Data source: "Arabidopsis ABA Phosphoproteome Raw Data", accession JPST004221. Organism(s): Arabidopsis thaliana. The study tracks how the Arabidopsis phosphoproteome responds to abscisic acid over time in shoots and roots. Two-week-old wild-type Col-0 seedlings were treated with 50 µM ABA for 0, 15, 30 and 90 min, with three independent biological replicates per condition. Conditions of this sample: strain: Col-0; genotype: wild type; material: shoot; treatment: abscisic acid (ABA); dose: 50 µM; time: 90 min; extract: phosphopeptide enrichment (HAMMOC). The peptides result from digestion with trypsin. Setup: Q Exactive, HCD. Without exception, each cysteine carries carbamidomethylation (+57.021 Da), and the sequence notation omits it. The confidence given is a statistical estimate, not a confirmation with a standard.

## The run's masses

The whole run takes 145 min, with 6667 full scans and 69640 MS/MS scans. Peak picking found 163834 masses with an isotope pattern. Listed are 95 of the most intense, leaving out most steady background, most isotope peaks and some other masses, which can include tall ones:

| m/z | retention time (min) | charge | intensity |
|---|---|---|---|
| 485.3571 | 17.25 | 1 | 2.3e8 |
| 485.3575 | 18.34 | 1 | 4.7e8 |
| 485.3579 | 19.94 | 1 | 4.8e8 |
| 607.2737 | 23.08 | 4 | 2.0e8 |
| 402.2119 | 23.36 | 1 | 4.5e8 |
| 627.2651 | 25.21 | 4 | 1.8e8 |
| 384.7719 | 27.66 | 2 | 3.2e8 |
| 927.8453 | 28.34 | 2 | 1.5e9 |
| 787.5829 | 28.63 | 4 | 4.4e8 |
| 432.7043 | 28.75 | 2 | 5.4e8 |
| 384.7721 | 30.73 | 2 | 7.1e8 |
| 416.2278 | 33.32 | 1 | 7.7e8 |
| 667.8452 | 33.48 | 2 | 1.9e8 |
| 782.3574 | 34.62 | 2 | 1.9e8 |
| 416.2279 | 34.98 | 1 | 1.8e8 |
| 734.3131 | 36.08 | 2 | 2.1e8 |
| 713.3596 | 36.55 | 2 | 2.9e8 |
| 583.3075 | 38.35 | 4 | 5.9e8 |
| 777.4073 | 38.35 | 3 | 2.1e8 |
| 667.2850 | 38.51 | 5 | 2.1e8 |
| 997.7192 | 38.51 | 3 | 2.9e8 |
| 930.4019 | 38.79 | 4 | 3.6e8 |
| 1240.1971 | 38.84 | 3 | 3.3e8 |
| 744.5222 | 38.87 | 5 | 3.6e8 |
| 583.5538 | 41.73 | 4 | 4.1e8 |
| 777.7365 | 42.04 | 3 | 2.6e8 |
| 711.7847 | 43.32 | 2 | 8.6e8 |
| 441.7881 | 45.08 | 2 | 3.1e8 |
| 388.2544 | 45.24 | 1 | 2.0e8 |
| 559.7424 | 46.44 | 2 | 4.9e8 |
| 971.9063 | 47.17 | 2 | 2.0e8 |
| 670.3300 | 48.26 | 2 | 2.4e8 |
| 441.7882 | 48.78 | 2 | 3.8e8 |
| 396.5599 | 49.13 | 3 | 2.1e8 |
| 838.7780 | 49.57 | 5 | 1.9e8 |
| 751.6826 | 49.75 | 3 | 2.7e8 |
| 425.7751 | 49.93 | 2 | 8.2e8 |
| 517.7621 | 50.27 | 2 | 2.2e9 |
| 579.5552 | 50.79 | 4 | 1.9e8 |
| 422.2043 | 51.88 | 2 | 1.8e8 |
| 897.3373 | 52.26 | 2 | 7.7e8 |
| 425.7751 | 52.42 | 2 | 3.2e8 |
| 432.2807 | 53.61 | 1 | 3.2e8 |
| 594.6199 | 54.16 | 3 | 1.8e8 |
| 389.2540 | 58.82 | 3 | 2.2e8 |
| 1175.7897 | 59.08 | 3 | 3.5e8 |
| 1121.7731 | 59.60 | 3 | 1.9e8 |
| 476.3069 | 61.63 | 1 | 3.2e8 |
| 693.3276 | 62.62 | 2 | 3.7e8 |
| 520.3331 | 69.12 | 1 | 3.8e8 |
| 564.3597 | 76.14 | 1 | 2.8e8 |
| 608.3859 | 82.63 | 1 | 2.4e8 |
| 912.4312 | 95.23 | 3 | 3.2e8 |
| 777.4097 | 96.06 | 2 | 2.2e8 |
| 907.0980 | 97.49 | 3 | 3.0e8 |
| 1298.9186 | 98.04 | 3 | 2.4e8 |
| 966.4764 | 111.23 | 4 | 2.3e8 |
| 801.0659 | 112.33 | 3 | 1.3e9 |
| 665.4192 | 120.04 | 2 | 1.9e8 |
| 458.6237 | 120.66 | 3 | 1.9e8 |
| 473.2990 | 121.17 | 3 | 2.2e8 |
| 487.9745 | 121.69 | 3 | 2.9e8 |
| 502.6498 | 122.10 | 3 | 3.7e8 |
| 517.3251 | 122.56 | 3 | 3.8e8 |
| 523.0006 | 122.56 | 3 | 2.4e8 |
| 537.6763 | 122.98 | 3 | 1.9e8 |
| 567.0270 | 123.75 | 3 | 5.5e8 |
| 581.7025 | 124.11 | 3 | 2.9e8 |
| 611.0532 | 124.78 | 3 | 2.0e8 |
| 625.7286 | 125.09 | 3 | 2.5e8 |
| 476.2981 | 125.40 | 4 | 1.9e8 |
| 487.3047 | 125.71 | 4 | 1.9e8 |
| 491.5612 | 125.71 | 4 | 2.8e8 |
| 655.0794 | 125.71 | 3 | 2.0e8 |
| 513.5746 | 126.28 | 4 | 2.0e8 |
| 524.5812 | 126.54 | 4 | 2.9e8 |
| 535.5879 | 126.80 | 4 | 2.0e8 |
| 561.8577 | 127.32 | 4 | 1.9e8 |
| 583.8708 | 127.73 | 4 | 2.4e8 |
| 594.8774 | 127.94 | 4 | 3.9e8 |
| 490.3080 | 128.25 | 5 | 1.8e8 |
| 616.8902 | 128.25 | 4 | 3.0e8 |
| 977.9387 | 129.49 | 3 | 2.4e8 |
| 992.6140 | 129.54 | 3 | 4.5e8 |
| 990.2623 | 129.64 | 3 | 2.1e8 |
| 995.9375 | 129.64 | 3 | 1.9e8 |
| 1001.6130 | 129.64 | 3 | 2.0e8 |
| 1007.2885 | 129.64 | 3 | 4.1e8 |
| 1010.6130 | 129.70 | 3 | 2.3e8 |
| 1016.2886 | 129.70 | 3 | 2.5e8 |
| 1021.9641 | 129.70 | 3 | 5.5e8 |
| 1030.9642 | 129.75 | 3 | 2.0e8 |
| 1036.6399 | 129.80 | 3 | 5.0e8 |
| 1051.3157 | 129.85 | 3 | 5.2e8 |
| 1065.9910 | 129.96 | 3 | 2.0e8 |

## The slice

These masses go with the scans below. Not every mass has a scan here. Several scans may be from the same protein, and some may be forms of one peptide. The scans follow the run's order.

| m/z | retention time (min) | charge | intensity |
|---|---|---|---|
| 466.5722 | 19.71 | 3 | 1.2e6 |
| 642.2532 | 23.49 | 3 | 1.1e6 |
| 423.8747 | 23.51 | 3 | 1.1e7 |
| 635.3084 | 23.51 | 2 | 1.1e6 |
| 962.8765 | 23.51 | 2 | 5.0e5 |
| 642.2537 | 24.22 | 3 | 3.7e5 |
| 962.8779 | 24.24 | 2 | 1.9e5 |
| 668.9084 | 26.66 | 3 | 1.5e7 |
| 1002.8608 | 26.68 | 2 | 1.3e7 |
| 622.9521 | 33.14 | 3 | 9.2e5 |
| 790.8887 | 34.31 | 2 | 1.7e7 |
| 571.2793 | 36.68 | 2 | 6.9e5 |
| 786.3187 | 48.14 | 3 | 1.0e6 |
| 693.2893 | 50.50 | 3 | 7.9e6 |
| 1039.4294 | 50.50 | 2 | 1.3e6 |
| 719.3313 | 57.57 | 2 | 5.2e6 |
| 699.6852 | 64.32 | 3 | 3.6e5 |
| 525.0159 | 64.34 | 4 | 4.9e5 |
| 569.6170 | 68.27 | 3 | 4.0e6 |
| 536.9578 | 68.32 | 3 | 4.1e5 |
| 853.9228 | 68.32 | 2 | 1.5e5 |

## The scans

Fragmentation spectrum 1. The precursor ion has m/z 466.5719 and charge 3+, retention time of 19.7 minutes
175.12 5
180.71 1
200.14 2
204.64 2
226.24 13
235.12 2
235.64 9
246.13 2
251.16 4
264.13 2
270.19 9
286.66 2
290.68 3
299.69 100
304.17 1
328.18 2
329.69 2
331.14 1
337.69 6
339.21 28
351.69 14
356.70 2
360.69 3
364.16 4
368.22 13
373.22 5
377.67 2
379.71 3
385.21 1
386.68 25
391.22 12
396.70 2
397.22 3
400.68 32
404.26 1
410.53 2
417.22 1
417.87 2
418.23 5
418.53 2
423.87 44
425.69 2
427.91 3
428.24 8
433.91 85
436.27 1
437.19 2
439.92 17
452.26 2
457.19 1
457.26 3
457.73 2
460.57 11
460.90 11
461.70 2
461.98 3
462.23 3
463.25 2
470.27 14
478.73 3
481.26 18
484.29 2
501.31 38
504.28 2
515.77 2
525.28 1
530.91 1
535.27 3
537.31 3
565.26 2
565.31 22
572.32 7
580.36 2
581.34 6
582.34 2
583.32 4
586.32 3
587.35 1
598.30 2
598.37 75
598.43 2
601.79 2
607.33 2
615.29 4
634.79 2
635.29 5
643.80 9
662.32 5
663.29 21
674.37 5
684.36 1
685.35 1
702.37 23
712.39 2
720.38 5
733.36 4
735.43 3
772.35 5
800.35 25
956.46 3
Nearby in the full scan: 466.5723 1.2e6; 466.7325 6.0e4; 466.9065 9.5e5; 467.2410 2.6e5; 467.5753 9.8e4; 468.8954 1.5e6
Peak assignments: int. HP (235.12), y4++ (251.16), b2 (270.19), y5-H2O++ (290.68), y5++ (299.69), b3-H3PO4 (339.21), b6-H3PO4++ (351.69), int. PEH (364.16), y6++ (368.22), b6++ (400.68), y3 (404.26), prec-H3PO4+++ (433.91), b4-H3PO4 (436.27), b3 (437.19), int. PPTR (452.26), prec-H2O+++ (460.57), prec-NH3+++ (460.90), y8++ (481.26), y4-NH3 (484.29), y4 (501.31), y9-H3PO4++ (515.77), b5-H3PO4 (565.31), y10-H3PO4++ (572.32), y5-H2O (580.36), y5-NH3 (581.34), y5 (598.37), a5 (635.29), b5 (663.29), b6-H3PO4 (702.37), y6 (735.43), a6 (772.35), b6 (800.35)
Proposed sequence: RLS(+79.97)PEHPPTRK (confidence 0.99)

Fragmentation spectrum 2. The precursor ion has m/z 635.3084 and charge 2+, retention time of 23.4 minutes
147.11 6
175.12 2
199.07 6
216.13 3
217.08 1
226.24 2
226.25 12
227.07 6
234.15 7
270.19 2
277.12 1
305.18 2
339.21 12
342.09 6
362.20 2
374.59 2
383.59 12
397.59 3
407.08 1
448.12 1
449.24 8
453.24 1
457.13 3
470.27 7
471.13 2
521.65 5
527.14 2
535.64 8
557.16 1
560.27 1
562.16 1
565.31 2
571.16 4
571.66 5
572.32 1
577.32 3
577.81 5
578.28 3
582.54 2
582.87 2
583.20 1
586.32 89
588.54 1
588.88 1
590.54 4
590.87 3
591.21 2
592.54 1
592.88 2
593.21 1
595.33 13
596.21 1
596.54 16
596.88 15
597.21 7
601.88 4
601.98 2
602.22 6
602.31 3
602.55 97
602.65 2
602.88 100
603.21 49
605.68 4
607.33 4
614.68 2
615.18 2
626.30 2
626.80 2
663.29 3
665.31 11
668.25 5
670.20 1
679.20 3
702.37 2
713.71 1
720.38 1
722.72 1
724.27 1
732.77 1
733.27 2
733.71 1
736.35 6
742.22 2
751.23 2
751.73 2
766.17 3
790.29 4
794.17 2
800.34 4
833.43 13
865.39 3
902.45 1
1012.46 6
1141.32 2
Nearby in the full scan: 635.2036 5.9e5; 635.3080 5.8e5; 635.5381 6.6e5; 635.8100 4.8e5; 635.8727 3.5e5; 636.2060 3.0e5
Compared with scan 1, this peptide measures about 128.09 Da lighter. The peaks in common include scan 1's b2, b5 and b6. Moved by the same mass: that scan's y5 to 470.27 (y4 here), y6 to 607.33 (y5 here).
Peak assignments: y1 (175.12), b2 (270.19), b3-H3PO4 (339.21), y4-NH3 (453.24), y4 (470.27), b5-H3PO4 (565.31), prec-H3PO4++ (586.32), y5 (607.33), prec-H2O++ (626.30), prec-NH3++ (626.80), b5 (663.29), b6-H3PO4 (702.37), b6 (800.34), y7 (833.43), y8-H3PO4 (902.45)
Proposed sequence: RLS(+79.97)PEHPPTR (confidence 0.99)

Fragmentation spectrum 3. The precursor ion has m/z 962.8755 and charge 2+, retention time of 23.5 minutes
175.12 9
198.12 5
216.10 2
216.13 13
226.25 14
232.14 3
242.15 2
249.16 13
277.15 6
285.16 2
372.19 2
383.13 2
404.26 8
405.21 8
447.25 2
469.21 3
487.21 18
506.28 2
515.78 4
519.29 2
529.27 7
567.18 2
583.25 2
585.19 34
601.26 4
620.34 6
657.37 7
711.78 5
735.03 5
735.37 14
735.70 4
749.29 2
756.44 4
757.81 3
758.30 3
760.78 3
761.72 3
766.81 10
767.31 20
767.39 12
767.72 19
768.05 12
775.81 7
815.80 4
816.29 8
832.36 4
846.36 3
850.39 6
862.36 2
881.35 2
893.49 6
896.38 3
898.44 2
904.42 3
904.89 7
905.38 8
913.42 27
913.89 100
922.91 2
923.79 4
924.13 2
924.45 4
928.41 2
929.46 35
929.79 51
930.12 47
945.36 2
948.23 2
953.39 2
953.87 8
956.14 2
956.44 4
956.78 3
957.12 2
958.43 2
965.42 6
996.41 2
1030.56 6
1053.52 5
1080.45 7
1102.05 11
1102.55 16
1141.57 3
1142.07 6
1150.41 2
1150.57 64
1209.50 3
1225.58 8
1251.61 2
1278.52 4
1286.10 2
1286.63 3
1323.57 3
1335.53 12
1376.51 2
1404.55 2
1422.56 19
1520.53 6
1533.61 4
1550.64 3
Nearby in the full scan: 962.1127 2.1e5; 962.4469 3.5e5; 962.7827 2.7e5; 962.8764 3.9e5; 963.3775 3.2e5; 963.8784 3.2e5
Peak assignments: y1 (175.12), a2 (249.16), b2 (277.15), y3 (404.26), b3 (405.21), y4 (519.29), y5 (620.34), y13-H3PO4++ (711.78), y6 (735.37), y13++ (760.78), y14-H3PO4++ (775.81), y14-H2O++ (815.80), y14-NH3++ (816.29), y15-H3PO4++ (832.36), y7 (850.39), b8-H3PO4 (862.36), y15++ (881.35), prec-H3PO4++ (913.89), prec-H2O++ (953.87), y8 (965.42), y9 (1080.45), y10 (1209.50), y11-H3PO4 (1278.52), y12-H3PO4 (1335.53), y11 (1376.51), y13-H3PO4 (1422.56), y13 (1520.53), y14-H3PO4 (1550.64)
Proposed sequence: YLQSGS(+79.97)EDDDDTDTKR (confidence 0.95); else YLQS(+79.97)GSEDDDDTDTKR (confidence 0.05)
The fragments leave the site open.

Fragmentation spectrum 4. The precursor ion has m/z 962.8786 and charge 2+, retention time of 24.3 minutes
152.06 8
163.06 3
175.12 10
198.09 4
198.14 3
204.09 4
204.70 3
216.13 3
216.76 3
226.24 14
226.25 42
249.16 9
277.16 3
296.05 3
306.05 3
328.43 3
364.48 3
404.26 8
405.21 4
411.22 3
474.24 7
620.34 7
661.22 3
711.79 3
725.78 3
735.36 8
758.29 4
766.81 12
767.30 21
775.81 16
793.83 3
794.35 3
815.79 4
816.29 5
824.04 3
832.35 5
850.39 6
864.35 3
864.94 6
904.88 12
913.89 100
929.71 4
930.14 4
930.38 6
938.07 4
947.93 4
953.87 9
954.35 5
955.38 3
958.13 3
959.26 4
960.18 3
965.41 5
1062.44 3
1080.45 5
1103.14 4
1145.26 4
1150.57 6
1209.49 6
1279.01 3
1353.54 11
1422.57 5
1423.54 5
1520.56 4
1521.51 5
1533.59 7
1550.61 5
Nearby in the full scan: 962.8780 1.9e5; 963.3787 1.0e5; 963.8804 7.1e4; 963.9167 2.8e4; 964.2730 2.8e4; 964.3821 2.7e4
The same precursor as scan 3. A modification may sit on another residue here, which would move the fragments between the two sites. The peaks in common include that scan's y3, y5, y6, y7, y8, y9, y10 and y13.
Peak assignments: y1 (175.12), a2 (249.16), b2 (277.16), y3 (404.26), b3 (405.21), b4-H3PO4 (474.24), y5 (620.34), y13-H3PO4++ (711.79), y6 (735.36), y14-H3PO4++ (775.81), y14-H2O++ (815.79), y14-NH3++ (816.29), y15-H3PO4++ (832.35), y7 (850.39), prec-H3PO4++ (913.89), prec-H2O++ (953.87), prec-NH3++ (954.35), y8 (965.41), y9-H2O (1062.44), y9 (1080.45), y10 (1209.49), y12 (1353.54), y13-H3PO4 (1422.57), y13 (1520.56), b13 (1521.51), y14-H3PO4 (1550.61)
Proposed sequence: YLQS(+79.97)GSEDDDDTDTKR (confidence 0.98)

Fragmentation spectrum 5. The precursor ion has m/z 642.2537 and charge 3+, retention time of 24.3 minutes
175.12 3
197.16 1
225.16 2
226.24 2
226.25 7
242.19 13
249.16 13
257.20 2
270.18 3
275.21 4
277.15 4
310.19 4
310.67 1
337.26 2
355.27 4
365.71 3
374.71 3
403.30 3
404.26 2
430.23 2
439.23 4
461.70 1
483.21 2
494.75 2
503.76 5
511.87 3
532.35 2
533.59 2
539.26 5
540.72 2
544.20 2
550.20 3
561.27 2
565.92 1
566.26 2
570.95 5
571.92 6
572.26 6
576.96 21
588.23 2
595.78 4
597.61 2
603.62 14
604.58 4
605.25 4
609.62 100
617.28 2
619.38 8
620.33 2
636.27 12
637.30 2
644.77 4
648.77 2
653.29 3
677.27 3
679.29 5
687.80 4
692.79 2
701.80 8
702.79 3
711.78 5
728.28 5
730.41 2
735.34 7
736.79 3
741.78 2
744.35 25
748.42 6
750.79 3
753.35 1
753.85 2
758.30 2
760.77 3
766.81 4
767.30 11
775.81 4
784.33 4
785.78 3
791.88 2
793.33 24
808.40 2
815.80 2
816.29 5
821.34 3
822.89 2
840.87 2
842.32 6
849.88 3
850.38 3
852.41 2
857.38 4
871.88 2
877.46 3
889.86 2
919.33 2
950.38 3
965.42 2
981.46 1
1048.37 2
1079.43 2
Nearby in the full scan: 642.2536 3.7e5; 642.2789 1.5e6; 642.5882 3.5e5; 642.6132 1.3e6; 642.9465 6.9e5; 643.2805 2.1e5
The same neutral mass as scan 3, at another charge. A modification may sit on another residue here, which would move the fragments between the two sites. Shared peaks include that scan's b2, y1, y3, y5, y7, y8 and y13++.
Peak assignments: y1 (175.12), a2 (249.16), b2 (277.15), y5++ (310.67), y3 (404.26), y8++ (483.21), y9++ (540.72), y14+++ (550.20), y10++ (605.25), y5 (620.33), y11++ (648.77), y12++ (677.27), y13-H3PO4++ (711.78), y13++ (760.77), y14-H3PO4++ (775.81), y14-H2O++ (815.80), y14-NH3++ (816.29), y7 (850.38), y8 (965.42)
Proposed sequence: YLQS(+79.97)GSEDDDDTDTKR (confidence 0.90)

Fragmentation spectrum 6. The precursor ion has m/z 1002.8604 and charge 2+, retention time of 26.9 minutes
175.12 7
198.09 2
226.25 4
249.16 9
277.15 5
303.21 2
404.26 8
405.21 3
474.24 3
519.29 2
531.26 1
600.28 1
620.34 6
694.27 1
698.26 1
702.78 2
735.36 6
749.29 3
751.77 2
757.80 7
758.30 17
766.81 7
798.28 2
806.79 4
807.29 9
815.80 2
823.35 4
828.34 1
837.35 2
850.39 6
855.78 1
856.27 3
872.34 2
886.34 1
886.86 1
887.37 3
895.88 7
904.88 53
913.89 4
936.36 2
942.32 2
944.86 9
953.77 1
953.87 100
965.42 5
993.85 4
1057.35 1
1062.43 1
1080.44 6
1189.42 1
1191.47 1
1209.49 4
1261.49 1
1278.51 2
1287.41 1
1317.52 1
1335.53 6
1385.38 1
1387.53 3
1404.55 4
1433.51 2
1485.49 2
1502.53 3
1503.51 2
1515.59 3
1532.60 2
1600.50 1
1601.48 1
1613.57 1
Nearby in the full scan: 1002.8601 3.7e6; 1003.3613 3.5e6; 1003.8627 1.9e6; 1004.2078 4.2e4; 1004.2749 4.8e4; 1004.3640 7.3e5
Relative to scan 4, this peptide measures about 79.96 Da heavier. The peaks in common include that scan's y1, y3, y5, y6, y7, y8, y9 and y10. Shifted by that mass: scan 4's y12 to 1433.51, y13 to 1600.50.
Peak assignments: y1 (175.12), a2 (249.16), b2 (277.15), y2 (303.21), y3 (404.26), b3 (405.21), b4-H3PO4 (474.24), y4 (519.29), b5-H3PO4 (531.26), y5 (620.34), b6-H3PO4 (698.26), y6 (735.36), y13-H3PO4++ (751.77), y14-H3PO4++ (815.80), y7 (850.39), y14-H2O++ (855.78), y14-NH3++ (856.27), y15-H3PO4++ (872.34), b8-H3PO4 (942.32), prec-H3PO4++ (953.87), y8 (965.42), prec-H2O++ (993.85), b9-H3PO4 (1057.35), y9-H2O (1062.43), y9 (1080.44), y10-H2O (1191.47), y10 (1209.49), y11-H3PO4 (1278.51), b11-H3PO4 (1287.41), y12-H3PO4 (1335.53), b11 (1385.38), y12 (1433.51), y13-H3PO4 (1502.53), y13 (1600.50)
Proposed sequence: YLQS(+79.97)GS(+79.97)EDDDDTDTKR (confidence 0.99)

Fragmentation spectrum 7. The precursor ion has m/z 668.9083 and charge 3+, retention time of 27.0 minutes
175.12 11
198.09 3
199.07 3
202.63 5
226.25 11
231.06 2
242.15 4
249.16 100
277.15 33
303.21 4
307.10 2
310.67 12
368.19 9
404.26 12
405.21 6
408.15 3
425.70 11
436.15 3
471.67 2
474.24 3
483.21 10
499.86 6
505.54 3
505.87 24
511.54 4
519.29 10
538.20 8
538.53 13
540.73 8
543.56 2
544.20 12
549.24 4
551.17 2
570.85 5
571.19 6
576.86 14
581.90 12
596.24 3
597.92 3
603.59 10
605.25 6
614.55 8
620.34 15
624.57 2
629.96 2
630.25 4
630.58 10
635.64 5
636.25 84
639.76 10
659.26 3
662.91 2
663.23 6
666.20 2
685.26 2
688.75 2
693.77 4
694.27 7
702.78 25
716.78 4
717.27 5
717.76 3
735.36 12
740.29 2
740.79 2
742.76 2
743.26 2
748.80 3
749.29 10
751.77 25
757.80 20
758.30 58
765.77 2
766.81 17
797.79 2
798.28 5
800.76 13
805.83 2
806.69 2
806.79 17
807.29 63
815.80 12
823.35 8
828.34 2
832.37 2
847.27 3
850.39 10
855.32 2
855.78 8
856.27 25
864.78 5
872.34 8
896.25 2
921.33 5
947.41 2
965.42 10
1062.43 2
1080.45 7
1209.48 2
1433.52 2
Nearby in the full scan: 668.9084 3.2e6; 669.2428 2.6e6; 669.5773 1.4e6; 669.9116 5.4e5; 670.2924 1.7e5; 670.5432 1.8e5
Same neutral mass as scan 6, in a different charge state and at about the same time. The peaks in common include scan 6's y4, y5, y6, y7, y8, y9, y10 and y12.
Peak assignments: y1 (175.12), y3++ (202.63), int. DD (231.06), int. LQ (242.15), a2 (249.16), b2 (277.15), y2 (303.21), y5++ (310.67), y6++ (368.19), y3 (404.26), b3 (405.21), y7++ (425.70), b4-H3PO4 (474.24), y8++ (483.21), y4 (519.29), y9++ (540.73), y14+++ (576.86), y10-H2O++ (596.24), y10++ (605.25), y15+++ (614.55), y5 (620.34), prec-H3PO4+++ (636.25), y11-H3PO4++ (639.76), prec-H2O+++ (662.91), prec-NH3+++ (663.23), y11++ (688.75), y6 (735.36), y13-H3PO4++ (751.77), y13++ (800.76), y14-H3PO4++ (815.80), y7-H2O (832.37), y7 (850.39), y14-H2O++ (855.78), y14-NH3++ (856.27), y14++ (864.78), y15-H3PO4++ (872.34), y15++ (921.33), y8-H2O (947.41), y8 (965.42), y9-H2O (1062.43), y9 (1080.45), y10 (1209.48), y12 (1433.52)
Proposed sequence: YLQS(+79.97)GS(+79.97)EDDDDTDTKR (confidence 0.99)

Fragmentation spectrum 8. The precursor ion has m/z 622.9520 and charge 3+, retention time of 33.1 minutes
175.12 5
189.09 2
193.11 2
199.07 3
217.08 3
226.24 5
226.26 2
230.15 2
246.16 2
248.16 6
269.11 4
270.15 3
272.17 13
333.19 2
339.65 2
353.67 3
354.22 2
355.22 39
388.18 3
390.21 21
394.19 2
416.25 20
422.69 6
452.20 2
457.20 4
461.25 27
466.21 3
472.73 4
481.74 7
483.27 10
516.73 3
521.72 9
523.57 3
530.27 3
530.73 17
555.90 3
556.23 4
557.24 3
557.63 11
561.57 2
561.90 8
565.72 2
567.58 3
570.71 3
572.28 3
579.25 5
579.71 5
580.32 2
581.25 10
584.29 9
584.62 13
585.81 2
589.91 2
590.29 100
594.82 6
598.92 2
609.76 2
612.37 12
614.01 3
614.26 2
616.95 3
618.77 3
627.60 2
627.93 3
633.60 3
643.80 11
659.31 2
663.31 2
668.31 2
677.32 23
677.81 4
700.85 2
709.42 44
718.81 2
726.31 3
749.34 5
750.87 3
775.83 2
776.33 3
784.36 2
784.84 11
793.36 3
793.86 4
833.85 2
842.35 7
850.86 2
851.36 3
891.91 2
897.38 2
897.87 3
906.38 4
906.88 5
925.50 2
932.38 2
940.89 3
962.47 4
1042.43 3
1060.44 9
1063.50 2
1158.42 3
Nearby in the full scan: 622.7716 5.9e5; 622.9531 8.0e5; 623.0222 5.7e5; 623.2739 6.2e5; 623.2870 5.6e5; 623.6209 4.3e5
Peak assignments: int. SE-CO (189.09), int. SE-H2O (199.07), int. SE (217.08), y2-H2O (230.15), y2 (248.16), int. PAT (270.15), b5++ (339.65), b3-H3PO4 (354.22), y7++ (355.22), b6++ (388.18), y4 (416.25), b7-H3PO4++ (422.69), b3 (452.20), b8-H3PO4++ (466.21), b4-H3PO4 (483.27), b9-H3PO4++ (530.73), b9-H2O++ (570.71), b10-H3PO4++ (579.25), b5-H3PO4 (580.32), b4 (581.25), prec-H3PO4+++ (590.29), y12-H3PO4++ (594.82), y6 (612.37), prec-H2O+++ (616.95), y12++ (643.80), b12-H3PO4++ (677.32), y7 (709.42), b12++ (726.31), y9 (925.50), b9-H3PO4 (1060.44), b9 (1158.42)
Proposed sequence: KRS(+79.97)EPPS(+79.97)SEPPVPATK (confidence 0.98)

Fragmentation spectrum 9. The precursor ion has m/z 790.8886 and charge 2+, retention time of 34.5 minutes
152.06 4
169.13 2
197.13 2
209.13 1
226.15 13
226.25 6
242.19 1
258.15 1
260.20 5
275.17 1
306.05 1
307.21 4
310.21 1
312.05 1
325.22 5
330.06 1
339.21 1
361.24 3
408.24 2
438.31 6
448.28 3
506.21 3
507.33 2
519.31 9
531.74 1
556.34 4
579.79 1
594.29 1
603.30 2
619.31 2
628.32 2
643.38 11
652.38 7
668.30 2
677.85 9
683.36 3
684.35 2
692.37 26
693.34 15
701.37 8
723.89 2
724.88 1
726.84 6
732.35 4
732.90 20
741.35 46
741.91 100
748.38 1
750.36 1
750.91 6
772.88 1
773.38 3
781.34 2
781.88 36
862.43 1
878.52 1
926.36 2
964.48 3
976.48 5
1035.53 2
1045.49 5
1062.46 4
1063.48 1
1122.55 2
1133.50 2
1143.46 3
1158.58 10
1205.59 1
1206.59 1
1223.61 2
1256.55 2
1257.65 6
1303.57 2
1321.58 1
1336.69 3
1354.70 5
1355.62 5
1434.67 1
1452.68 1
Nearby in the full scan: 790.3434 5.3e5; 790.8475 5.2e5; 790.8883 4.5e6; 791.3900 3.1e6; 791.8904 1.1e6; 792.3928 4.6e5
Peak assignments: int. PV-CO (169.13), int. PV (197.13), b2-NH3 (209.13), b2 (226.15), y2-H2O (242.19), y2 (260.20), b3-H2O (307.21), int. PVL (310.21), b3 (325.22), y3 (361.24), b4 (438.31), y4 (448.28), b5-H3PO4 (507.33), y5 (519.31), b9++ (531.74), y11-H3PO4++ (579.79), y13-H3PO4++ (677.85), y13++ (726.84), y7 (748.38), prec-H2O++ (781.88), y8 (862.43), b9-H3PO4 (964.48), b10-H3PO4 (1035.53), y10-H3PO4 (1045.49), b9 (1062.46), b11-H3PO4 (1122.55), b10 (1133.50), y10 (1143.46), y11-H3PO4 (1158.58), b12-H3PO4 (1223.61), y11 (1256.55), y12-H3PO4 (1257.65), b12-H2O (1303.57), b12 (1321.58), b13-H3PO4 (1336.69), y13-H3PO4 (1354.70), y12 (1355.62), b13 (1434.67), y13 (1452.68)
Proposed sequence: KPVLS(+79.97)NNNDASTLK (confidence 0.99)

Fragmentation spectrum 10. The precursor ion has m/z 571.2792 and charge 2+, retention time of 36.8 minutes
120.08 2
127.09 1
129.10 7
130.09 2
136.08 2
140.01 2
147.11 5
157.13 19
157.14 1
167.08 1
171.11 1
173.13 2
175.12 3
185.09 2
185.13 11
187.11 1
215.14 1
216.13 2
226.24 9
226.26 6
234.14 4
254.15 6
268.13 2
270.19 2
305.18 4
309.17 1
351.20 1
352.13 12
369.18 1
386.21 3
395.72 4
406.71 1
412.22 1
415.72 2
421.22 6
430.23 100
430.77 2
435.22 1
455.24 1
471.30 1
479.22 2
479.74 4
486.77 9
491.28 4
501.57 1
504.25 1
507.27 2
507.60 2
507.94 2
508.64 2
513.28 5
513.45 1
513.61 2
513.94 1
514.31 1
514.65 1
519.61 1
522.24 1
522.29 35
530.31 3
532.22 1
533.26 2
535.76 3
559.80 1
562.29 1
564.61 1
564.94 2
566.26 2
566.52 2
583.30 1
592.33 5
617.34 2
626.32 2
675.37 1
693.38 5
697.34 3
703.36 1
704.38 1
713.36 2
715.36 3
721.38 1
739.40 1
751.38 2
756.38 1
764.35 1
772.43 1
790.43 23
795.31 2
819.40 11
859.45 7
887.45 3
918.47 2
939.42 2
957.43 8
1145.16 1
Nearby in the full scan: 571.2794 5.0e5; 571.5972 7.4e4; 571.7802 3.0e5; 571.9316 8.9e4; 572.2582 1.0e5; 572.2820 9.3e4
Peak assignments: y1-H2O (129.10), y1-NH3 (130.09), y1 (147.11), a2 (157.13), int. VA (171.11), b2 (185.13), int. SV (187.11), y2-H2O (216.13), y2 (234.14), b3-H3PO4 (254.15), y3 (305.18), b4-H3PO4 (351.20), b3 (352.13), y8++ (395.72), y9-H3PO4++ (430.23), y9++ (479.22), y10-H3PO4++ (486.77), y5 (491.28), prec-H3PO4++ (522.29), b5-H2O (532.22), y10++ (535.76), y6 (592.33), y7-H2O (675.37), y7 (693.38), b8-H3PO4 (739.40), y8-H2O (772.43), y8 (790.43), y9-H3PO4 (859.45), y9-H2O (939.42), y9 (957.43)
Proposed sequence: ALS(+79.97)PTTSVASK (confidence 0.99)

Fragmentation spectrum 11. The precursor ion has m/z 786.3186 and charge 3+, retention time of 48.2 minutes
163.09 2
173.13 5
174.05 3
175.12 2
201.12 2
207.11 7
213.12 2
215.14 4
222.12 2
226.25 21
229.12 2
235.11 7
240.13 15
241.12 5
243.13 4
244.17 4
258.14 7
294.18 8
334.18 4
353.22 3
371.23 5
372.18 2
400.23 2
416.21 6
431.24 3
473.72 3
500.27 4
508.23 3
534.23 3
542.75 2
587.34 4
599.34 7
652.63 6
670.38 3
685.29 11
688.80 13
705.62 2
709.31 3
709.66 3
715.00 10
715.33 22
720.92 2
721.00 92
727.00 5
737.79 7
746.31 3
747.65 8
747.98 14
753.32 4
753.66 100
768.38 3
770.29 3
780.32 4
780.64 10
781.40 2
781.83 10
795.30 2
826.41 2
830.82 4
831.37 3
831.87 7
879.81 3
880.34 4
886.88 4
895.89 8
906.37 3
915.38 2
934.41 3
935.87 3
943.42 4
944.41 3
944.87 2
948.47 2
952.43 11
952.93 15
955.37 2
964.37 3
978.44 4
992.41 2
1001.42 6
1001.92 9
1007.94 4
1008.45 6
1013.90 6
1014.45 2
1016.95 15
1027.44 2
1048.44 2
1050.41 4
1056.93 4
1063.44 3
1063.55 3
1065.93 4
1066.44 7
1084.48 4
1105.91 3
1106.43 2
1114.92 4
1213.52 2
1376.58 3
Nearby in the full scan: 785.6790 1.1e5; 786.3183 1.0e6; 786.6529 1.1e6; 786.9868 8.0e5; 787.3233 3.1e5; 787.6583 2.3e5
Peak assignments: b2-H2O (240.13), b2-NH3 (241.12), b2 (258.14), y2 (294.18), b3-H2O (353.22), b3 (371.23), int. EIE (372.18), y6++ (416.21), y3 (431.24), y7++ (473.72), b4 (500.27), y8-H3PO4++ (508.23), y4 (587.34), b5 (599.34), b6 (670.38), y11-H3PO4++ (737.79), prec-H3PO4+++ (753.66), b7-NH3 (768.38), prec-H2O+++ (780.32), prec-NH3+++ (780.64), y12-H3PO4++ (795.30), y13-H3PO4++ (830.82), y13++ (879.81), y14-H3PO4++ (880.34), y15-H3PO4++ (944.87), b8 (948.47), y16-H3PO4++ (1001.42), y16-H3PO4++ isotope (1001.92), y16++ (1050.41), b17-H3PO4++ (1056.93), y17-H3PO4++ (1065.93), y17-H3PO4++ isotope (1066.44), b17++ (1105.91), y17++ (1114.92)
Proposed sequence: KEIEVADYES(+79.97)S(+79.97)DEDRHFK (confidence 0.80); else KEIEVADY(+79.97)ESS(+79.97)DEDRHFK (confidence 0.15)
The fragments leave the site open.

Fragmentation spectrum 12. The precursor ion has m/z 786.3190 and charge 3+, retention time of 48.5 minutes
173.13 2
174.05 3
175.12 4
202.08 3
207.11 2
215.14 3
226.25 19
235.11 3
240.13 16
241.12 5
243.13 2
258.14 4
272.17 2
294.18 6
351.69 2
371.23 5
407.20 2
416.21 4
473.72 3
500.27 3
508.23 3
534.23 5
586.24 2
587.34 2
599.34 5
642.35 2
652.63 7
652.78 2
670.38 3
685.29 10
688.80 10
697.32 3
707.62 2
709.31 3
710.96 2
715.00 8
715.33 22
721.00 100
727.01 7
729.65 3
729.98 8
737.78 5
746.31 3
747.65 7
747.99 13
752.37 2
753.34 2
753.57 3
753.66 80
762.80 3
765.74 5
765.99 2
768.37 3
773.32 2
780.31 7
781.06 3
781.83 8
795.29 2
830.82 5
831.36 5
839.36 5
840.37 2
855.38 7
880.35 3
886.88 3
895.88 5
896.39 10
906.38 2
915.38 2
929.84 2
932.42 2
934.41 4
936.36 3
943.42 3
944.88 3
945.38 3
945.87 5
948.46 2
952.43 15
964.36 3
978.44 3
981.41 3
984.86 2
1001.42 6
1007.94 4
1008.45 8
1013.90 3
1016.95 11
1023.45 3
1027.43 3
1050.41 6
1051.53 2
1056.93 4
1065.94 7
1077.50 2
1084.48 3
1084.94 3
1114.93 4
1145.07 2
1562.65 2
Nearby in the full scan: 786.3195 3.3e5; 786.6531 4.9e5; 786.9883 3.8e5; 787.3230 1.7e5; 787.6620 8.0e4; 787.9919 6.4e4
Peak assignments: b2-H2O (240.13), b2-NH3 (241.12), b2 (258.14), y2 (294.18), y5++ (351.69), b3 (371.23), y6-H2O++ (407.20), y6++ (416.21), y7++ (473.72), b4 (500.27), y8-H3PO4++ (508.23), y4 (587.34), b5 (599.34), b6 (670.38), y11-H3PO4++ (737.78), prec-H3PO4+++ (753.66), b7-NH3 (768.37), prec-H2O+++ (780.31), y12-H3PO4++ (795.29), y13-H3PO4++ (830.82), y14-H3PO4++ (880.35), y15-H3PO4++ (944.88), y15-H3PO4++ isotope (945.38), y15-H3PO4++ 2nd isotope (945.87), b8 (948.46), y15-H2O++ (984.86), y16-H3PO4++ (1001.42), y16++ (1050.41), b17-H3PO4++ (1056.93), y17-H3PO4++ (1065.94), b9 (1077.50), y17++ (1114.93)
Proposed sequence: KEIEVADYES(+79.97)S(+79.97)DEDRHFK (confidence 0.95)

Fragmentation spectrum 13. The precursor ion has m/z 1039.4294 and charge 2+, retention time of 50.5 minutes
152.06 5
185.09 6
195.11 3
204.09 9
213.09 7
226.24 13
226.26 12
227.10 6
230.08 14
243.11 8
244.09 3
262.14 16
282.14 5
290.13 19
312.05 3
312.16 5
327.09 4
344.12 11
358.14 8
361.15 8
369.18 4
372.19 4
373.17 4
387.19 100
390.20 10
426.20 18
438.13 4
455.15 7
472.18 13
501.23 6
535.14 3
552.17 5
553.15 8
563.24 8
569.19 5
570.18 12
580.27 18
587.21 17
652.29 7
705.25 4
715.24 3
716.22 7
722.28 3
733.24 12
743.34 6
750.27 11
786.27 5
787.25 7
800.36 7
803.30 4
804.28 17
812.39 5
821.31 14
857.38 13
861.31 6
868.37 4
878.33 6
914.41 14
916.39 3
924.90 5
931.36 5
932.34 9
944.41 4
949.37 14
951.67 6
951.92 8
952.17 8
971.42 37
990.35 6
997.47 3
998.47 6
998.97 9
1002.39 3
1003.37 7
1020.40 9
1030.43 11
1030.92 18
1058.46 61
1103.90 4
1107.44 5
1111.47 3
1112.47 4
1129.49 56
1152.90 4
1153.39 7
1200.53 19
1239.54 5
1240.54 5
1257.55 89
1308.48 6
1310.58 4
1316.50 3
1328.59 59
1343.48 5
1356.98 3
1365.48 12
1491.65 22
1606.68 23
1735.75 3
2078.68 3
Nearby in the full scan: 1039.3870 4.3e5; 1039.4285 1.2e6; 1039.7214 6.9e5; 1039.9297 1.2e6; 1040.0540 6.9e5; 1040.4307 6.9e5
Peak assignments: b2 (230.08), int. NQ (243.11), int. QD (244.09), y2 (262.14), b3-NH3 (327.09), b3 (344.12), int. NQD (358.14), y3-H2O (372.19), y3-NH3 (373.17), y3 (390.20), b4-NH3 (455.15), b4 (472.18), y4-NH3 (563.24), b5-H2O (569.19), b5-NH3 (570.18), y4 (580.27), b5 (587.21), a6 (722.28), b6-NH3 (733.24), y5 (743.34), b6 (750.27), y6 (800.36), b7-H2O (803.30), b7-NH3 (804.28), b7 (821.31), y7 (857.38), b8-NH3 (861.31), b8 (878.33), y8 (914.41), b9-H2O (931.36), b9-NH3 (932.34), b9 (949.37), y9 (971.42), b10-H2O (1002.39), b10-NH3 (1003.37), b10 (1020.40), prec-H2O++ (1030.43), prec-NH3++ (1030.92), y10 (1058.46), b11 (1107.44), y11-H2O (1111.47), y11-NH3 (1112.47), y11 (1129.49), y12 (1200.53), y13-H2O (1239.54), y13-H2O isotope (1240.54), y13 (1257.55), y14-H2O (1310.58), y14 (1328.59), y15 (1491.65), y16 (1606.68)
Proposed sequence: DNNQDYAGAASGGGGYW(+3.99)QDK (confidence 0.90)

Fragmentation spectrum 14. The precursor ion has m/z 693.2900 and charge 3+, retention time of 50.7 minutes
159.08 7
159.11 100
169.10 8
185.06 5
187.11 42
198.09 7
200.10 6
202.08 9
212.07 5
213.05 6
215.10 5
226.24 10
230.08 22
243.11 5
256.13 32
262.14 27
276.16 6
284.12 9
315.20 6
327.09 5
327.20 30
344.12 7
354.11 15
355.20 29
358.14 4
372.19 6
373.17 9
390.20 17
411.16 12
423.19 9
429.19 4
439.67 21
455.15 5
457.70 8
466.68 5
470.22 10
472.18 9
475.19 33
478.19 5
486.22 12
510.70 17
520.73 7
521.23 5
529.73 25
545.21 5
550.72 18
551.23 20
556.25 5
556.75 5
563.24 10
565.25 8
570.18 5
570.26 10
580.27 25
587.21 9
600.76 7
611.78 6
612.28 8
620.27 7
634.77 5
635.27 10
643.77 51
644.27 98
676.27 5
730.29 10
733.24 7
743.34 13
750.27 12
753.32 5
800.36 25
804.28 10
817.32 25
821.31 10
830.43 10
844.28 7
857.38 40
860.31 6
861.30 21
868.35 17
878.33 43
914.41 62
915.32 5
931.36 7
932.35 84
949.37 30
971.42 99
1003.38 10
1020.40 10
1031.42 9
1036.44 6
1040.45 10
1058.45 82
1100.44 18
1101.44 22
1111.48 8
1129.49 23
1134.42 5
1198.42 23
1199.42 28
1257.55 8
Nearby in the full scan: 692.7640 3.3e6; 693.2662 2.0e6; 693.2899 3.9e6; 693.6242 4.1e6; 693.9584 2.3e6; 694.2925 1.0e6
The same neutral mass as scan 13, at another charge and at about the same time. Recurring here: that scan's y5, y6, y7, y8, y9, y10, y11 and y13.
Peak assignments: int. AS (159.08), int. AGA (200.10), a2 (202.08), b2-H2O (212.07), b2-NH3 (213.05), b2 (230.08), int. NQ (243.11), y2 (262.14), b3-NH3 (327.09), b3 (344.12), int. NQD (358.14), y3-H2O (372.19), y3-NH3 (373.17), y3 (390.20), y7++ (429.19), b4-NH3 (455.15), y8++ (457.70), b4 (472.18), int. QDYA (478.19), y9++ (486.22), y10-H2O++ (520.73), y10++ (529.73), y11-H2O++ (556.25), y11-H2O++ isotope (556.75), y4-NH3 (563.24), y11++ (565.25), b5-NH3 (570.18), y4 (580.27), b5 (587.21), y12++ (600.76), y13-H2O++ (620.27), b6-NH3 (733.24), y5 (743.34), b6 (750.27), y6 (800.36), b7-NH3 (804.28), b7 (821.31), y7 (857.38), b8-H2O (860.31), b8-NH3 (861.30), b8 (878.33), y8 (914.41), b9-H2O (931.36), b9-NH3 (932.35), b9 (949.37), y9 (971.42), b10-NH3 (1003.38), b10 (1020.40), y10-H2O (1040.45), y10 (1058.45), y11-H2O (1111.48), y11 (1129.49), y13 (1257.55)
Proposed sequence: DNNQDYAGAASGGGGYW(+3.99)QDK (confidence 0.90)

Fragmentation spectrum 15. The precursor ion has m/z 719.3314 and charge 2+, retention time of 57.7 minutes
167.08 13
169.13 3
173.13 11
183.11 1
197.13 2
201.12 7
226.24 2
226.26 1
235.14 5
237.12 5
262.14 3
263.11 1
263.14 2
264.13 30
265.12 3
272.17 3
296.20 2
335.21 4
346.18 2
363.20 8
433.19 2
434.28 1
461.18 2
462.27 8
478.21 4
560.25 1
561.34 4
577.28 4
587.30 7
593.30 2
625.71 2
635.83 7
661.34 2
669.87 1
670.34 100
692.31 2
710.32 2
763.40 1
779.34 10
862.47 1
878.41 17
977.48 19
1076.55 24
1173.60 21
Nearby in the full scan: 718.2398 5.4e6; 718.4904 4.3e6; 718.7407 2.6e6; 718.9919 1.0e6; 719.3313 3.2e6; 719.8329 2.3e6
Peak assignments: b2-H3PO4 (167.08), int. PV-CO (169.13), int. PV (197.13), y2 (262.14), b3-H3PO4 (264.13), int. PVV (296.20), b4-H3PO4 (363.20), a4 (433.19), b4 (461.18), b5-H3PO4 (462.27), y4 (478.21), b5 (560.25), b6-H3PO4 (561.34), y5 (577.28), y11++ (587.30), y12++ (635.83), prec-H3PO4++ (670.34), y6 (692.31), prec-H2O++ (710.32), b8-H3PO4 (763.40), y7 (779.34), b9-H3PO4 (862.47), y8 (878.41), y9 (977.48), y10 (1076.55), y11 (1173.60)
Proposed sequence: S(+79.97)PPVVVSDVSEDK (confidence 0.99)

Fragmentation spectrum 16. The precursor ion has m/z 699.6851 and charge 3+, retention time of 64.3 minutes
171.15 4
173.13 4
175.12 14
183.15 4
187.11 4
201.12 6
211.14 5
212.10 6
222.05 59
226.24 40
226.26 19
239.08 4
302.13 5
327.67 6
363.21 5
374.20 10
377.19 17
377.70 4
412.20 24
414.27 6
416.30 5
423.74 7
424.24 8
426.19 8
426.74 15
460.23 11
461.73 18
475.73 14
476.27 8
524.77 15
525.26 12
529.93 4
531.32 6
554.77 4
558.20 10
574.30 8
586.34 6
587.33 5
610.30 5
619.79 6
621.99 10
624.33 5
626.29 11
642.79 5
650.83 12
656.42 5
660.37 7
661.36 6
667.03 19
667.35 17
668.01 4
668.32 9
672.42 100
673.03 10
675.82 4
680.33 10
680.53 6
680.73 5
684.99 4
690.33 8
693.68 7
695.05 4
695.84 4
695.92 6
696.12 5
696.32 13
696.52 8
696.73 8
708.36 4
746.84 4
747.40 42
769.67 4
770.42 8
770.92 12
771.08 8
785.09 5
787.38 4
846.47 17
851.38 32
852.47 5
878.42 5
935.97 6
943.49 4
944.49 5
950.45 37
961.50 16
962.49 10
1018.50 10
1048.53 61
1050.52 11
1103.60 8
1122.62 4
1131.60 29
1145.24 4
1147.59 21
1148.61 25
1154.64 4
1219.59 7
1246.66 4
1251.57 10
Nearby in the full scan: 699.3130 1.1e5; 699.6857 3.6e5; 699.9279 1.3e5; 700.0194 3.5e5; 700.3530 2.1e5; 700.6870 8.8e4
Peak assignments: y1 (175.12), int. VSD (302.13), b6-H3PO4++ (327.67), a3 (363.21), y6++ (374.20), y3 (416.30), y7++ (423.74), b7++ (426.19), b8-H3PO4++ (426.74), b4-H3PO4 (460.23), b8++ (475.73), b9-H3PO4++ (476.27), y9++ (524.77), b9++ (525.26), y4 (531.32), b4 (558.20), y10++ (574.30), b11++ (626.29), y5 (660.37), prec-H3PO4+++ (667.03), b12++ (675.82), prec-H2O+++ (693.68), y6 (747.40), y14++ (770.42), y14++ isotope (770.92), y7 (846.47), b7 (851.38), b8-H3PO4 (852.47), y8-H2O (943.49), y8-H2O isotope (944.49), b8 (950.45), y8 (961.50), y9 (1048.53), y10 (1147.59), y11 (1246.66), b11 (1251.57)
Proposed sequence: YARS(+79.97)PPVVVSDVSEDKLR (confidence 0.99)

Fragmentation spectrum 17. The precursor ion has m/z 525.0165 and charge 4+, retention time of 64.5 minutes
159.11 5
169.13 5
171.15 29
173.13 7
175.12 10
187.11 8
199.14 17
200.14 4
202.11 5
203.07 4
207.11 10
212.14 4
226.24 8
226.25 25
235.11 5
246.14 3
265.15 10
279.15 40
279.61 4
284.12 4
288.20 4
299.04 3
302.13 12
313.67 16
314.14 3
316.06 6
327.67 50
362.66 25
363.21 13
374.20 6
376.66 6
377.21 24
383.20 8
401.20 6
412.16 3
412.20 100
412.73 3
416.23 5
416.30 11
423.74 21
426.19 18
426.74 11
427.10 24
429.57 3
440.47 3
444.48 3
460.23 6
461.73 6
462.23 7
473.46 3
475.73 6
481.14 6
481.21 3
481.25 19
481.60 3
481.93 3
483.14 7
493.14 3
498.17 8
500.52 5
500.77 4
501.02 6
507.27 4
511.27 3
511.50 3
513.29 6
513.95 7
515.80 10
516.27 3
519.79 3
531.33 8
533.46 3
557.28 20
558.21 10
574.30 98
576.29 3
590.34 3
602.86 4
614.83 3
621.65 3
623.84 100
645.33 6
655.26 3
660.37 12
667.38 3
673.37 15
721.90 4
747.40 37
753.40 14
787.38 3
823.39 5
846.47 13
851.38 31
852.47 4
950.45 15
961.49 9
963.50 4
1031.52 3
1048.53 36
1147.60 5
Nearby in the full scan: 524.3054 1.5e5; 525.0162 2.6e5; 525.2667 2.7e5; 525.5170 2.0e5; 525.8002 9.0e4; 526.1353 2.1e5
Same neutral mass as scan 16, at another charge and at about the same time. Recurring here: that scan's y6, y6++, y7, y7++, y8, y9, y10 and y10++.
Peak assignments: int. VS-CO (159.11), int. VV-CO (171.15), y1 (175.12), int. VS (187.11), int. VV (199.14), y3-NH3++ (200.14), int. SD (203.07), a2 (207.11), b2 (235.11), b5-H3PO4++ (279.15), b4++ (279.61), int. VSD-H2O (284.12), y2 (288.20), int. VSD (302.13), b6-H3PO4++ (327.67), y6++ (374.20), b6++ (376.66), b7-H3PO4++ (377.21), y10+++ (383.20), int. VVSD (401.20), y11+++ (416.23), y3 (416.30), y7++ (423.74), b7++ (426.19), b8-H3PO4++ (426.74), b4-H3PO4 (460.23), b8++ (475.73), y8++ (481.25), y13+++ (481.60), y13+++ isotope (481.93), prec-H3PO4++++ (500.52), prec-H3PO4++++ isotope (500.77), prec-H3PO4++++ 2nd isotope (501.02), y14+++ (513.95), b10-H3PO4++ (519.79), y4 (531.33), b5-H3PO4 (557.28), b4 (558.21), y10++ (574.30), y11-H2O++ (614.83), y16+++ (621.65), y11++ (623.84), y17+++ (645.33), b5 (655.26), y5 (660.37), y12++ (673.37), y13++ (721.90), y6 (747.40), b7-H3PO4 (753.40), a7 (823.39), y7 (846.47), b7 (851.38), b8-H3PO4 (852.47), b8 (950.45), y8 (961.49), b9-H2O (1031.52), y9 (1048.53), y10 (1147.60)
Proposed sequence: YARS(+79.97)PPVVVSDVSEDKLR (confidence 0.99)

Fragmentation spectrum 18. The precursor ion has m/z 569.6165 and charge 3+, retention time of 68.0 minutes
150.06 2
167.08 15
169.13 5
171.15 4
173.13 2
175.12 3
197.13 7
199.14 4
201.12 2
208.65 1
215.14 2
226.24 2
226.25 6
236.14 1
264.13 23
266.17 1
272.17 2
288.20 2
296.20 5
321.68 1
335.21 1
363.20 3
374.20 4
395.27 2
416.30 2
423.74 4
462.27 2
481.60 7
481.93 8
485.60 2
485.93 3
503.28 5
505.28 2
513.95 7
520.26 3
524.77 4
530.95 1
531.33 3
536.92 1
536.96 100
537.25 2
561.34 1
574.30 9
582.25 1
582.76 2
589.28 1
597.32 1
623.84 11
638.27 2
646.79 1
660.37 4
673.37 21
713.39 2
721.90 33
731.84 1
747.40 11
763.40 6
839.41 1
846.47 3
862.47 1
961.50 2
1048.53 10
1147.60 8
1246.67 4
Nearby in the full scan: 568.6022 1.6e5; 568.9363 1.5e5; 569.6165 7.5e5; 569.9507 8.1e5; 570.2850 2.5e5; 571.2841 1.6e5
Against scan 15, this peptide measures about 269.18 Da heavier. Moved by the same mass: that scan's y2 to 531.33 (y4 here), y4 to 747.40 (y6 here), y5 to 846.47 (y7 here), y6 to 961.50 (y8 here), y7 to 1048.53 (y9 here).
Peak assignments: b2-H3PO4 (167.08), int. PV-CO (169.13), int. VV-CO (171.15), y1 (175.12), int. PV (197.13), int. VV (199.14), y3++ (208.65), b3-H3PO4 (264.13), y4++ (266.17), y2 (288.20), int. PVV (296.20), y5-H2O++ (321.68), b4-H3PO4 (363.20), y6++ (374.20), int. PVVV (395.27), y3 (416.30), y7++ (423.74), b5-H3PO4 (462.27), y13+++ (481.60), y13+++ isotope (481.93), y14+++ (513.95), y9++ (524.77), y4 (531.33), prec-H3PO4+++ (536.96), b6-H3PO4 (561.34), y10++ (574.30), int. PVVVSD (597.32), y11++ (623.84), y5 (660.37), y12++ (673.37), y13-NH3++ (713.39), y13++ (721.90), y6 (747.40), b8-H3PO4 (763.40), y7 (846.47), b9-H3PO4 (862.47), y8 (961.50), y9 (1048.53), y10 (1147.60), y11 (1246.67)
Proposed sequence: S(+79.97)PPVVVSDVSEDKLR (confidence 0.99)

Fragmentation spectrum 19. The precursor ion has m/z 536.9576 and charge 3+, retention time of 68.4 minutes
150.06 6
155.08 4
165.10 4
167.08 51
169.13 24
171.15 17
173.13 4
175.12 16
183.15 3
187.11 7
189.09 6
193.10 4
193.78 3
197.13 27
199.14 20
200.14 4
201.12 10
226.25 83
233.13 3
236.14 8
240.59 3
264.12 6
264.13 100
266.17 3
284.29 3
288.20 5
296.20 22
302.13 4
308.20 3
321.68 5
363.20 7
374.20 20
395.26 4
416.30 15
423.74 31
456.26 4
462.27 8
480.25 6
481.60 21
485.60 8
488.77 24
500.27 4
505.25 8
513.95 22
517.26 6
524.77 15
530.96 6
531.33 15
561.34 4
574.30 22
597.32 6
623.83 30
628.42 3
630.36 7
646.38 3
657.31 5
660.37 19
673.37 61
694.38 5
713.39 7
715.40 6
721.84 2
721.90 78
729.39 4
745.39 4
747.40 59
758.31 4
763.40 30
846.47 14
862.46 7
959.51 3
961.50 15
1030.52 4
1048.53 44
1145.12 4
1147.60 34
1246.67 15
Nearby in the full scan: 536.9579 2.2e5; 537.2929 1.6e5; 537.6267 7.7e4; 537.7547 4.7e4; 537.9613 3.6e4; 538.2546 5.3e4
Compared with scan 18, the neutral mass is about 97.98 Da lighter. The peaks in common include that scan's y10, y10++, y11, y11++, y12++, y13++, y13+++ and y14+++.
Peak assignments: b2 (167.08), int. PV-CO (169.13), int. VV-CO (171.15), y1 (175.12), int. VS (187.11), int. PV (197.13), int. VV (199.14), y3-NH3++ (200.14), a3 (236.14), b3 (264.13), y4++ (266.17), y2 (288.20), int. PVV (296.20), int. VSD (302.13), y5-H2O++ (321.68), b4 (363.20), y6++ (374.20), int. PVVV (395.26), y3 (416.30), y7++ (423.74), b5 (462.27), y13+++ (481.60), y14+++ (513.95), y9++ (524.77), prec-H2O+++ (530.96), y4 (531.33), b6 (561.34), y10++ (574.30), int. PVVVSD (597.32), y11++ (623.83), b7-H2O (630.36), y5 (660.37), y12++ (673.37), y13-NH3++ (713.39), y13++ (721.90), y6-H2O (729.39), b8-H2O (745.39), y6 (747.40), b8 (763.40), y7 (846.47), b9 (862.46), y8 (961.50), y9-H2O (1030.52), y9 (1048.53), y10 (1147.60), y11 (1246.67)
Proposed sequence: S(-18.01)PPVVVSDVSEDKLR (confidence 0.90)

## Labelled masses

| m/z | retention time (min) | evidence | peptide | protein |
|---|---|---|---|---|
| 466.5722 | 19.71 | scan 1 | RLS(+79.97)PEHPPTRK | At5g47430 |
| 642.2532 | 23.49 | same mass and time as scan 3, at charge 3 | YLQSGS(+79.97)EDDDDTDTKR (site uncertain) | TIF3C1 |
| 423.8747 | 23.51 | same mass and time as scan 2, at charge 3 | RLS(+79.97)PEHPPTR | At5g47430 |
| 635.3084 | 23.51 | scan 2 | RLS(+79.97)PEHPPTR | At5g47430 |
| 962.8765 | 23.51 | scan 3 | YLQSGS(+79.97)EDDDDTDTKR (site uncertain) | TIF3C1 |
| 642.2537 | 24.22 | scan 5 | YLQS(+79.97)GSEDDDDTDTKR | TIF3C1 |
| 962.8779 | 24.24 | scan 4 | YLQS(+79.97)GSEDDDDTDTKR | TIF3C1 |
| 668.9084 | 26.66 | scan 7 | YLQS(+79.97)GS(+79.97)EDDDDTDTKR | TIF3C1 |
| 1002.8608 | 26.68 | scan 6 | YLQS(+79.97)GS(+79.97)EDDDDTDTKR | TIF3C1 |
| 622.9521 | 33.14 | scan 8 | KRS(+79.97)EPPS(+79.97)SEPPVPATK | At5g47430 |
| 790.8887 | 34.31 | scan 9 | KPVLS(+79.97)NNNDASTLK | At5g47430 |
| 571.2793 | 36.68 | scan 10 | ALS(+79.97)PTTSVASK | At5g47430 |
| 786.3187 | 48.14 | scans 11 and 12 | KEIEVADYES(+79.97)S(+79.97)DEDRHFK | At5g47430 |
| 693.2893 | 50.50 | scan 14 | DNNQDYAGAASGGGGYW(+3.99)QDK | TIF3C1 |
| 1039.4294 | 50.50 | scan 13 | DNNQDYAGAASGGGGYW(+3.99)QDK | TIF3C1 |
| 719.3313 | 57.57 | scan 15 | S(+79.97)PPVVVSDVSEDK | At5g47430 |
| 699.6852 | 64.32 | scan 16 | YARS(+79.97)PPVVVSDVSEDKLR | At5g47430 |
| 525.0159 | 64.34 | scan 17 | YARS(+79.97)PPVVVSDVSEDKLR | At5g47430 |
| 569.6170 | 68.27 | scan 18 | S(+79.97)PPVVVSDVSEDKLR | At5g47430 |
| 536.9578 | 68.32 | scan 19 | S(-18.01)PPVVVSDVSEDKLR | At5g47430 |
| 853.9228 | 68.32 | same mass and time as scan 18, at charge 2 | S(+79.97)PPVVVSDVSEDKLR | At5g47430 |

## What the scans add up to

- Scans 1, 2, 8, 9, 10, 11, 12, 15, 16, 17, 18 and 19: 9 peptides of E3 ubiquitin ligase PQT3-like (At5g47430, B9DFV2). These scans cover residues 386-396, 400-413, 685-695, 763-778, 840-857 and 863-880 of its 892 residues.
- Scans 3, 4, 5, 6, 7, 13 and 14: 2 peptides of Eukaryotic translation initiation factor 3 subunit C (TIF3C1, O49160). These scans cover residues 35-50 and 818-837 of its 900 residues.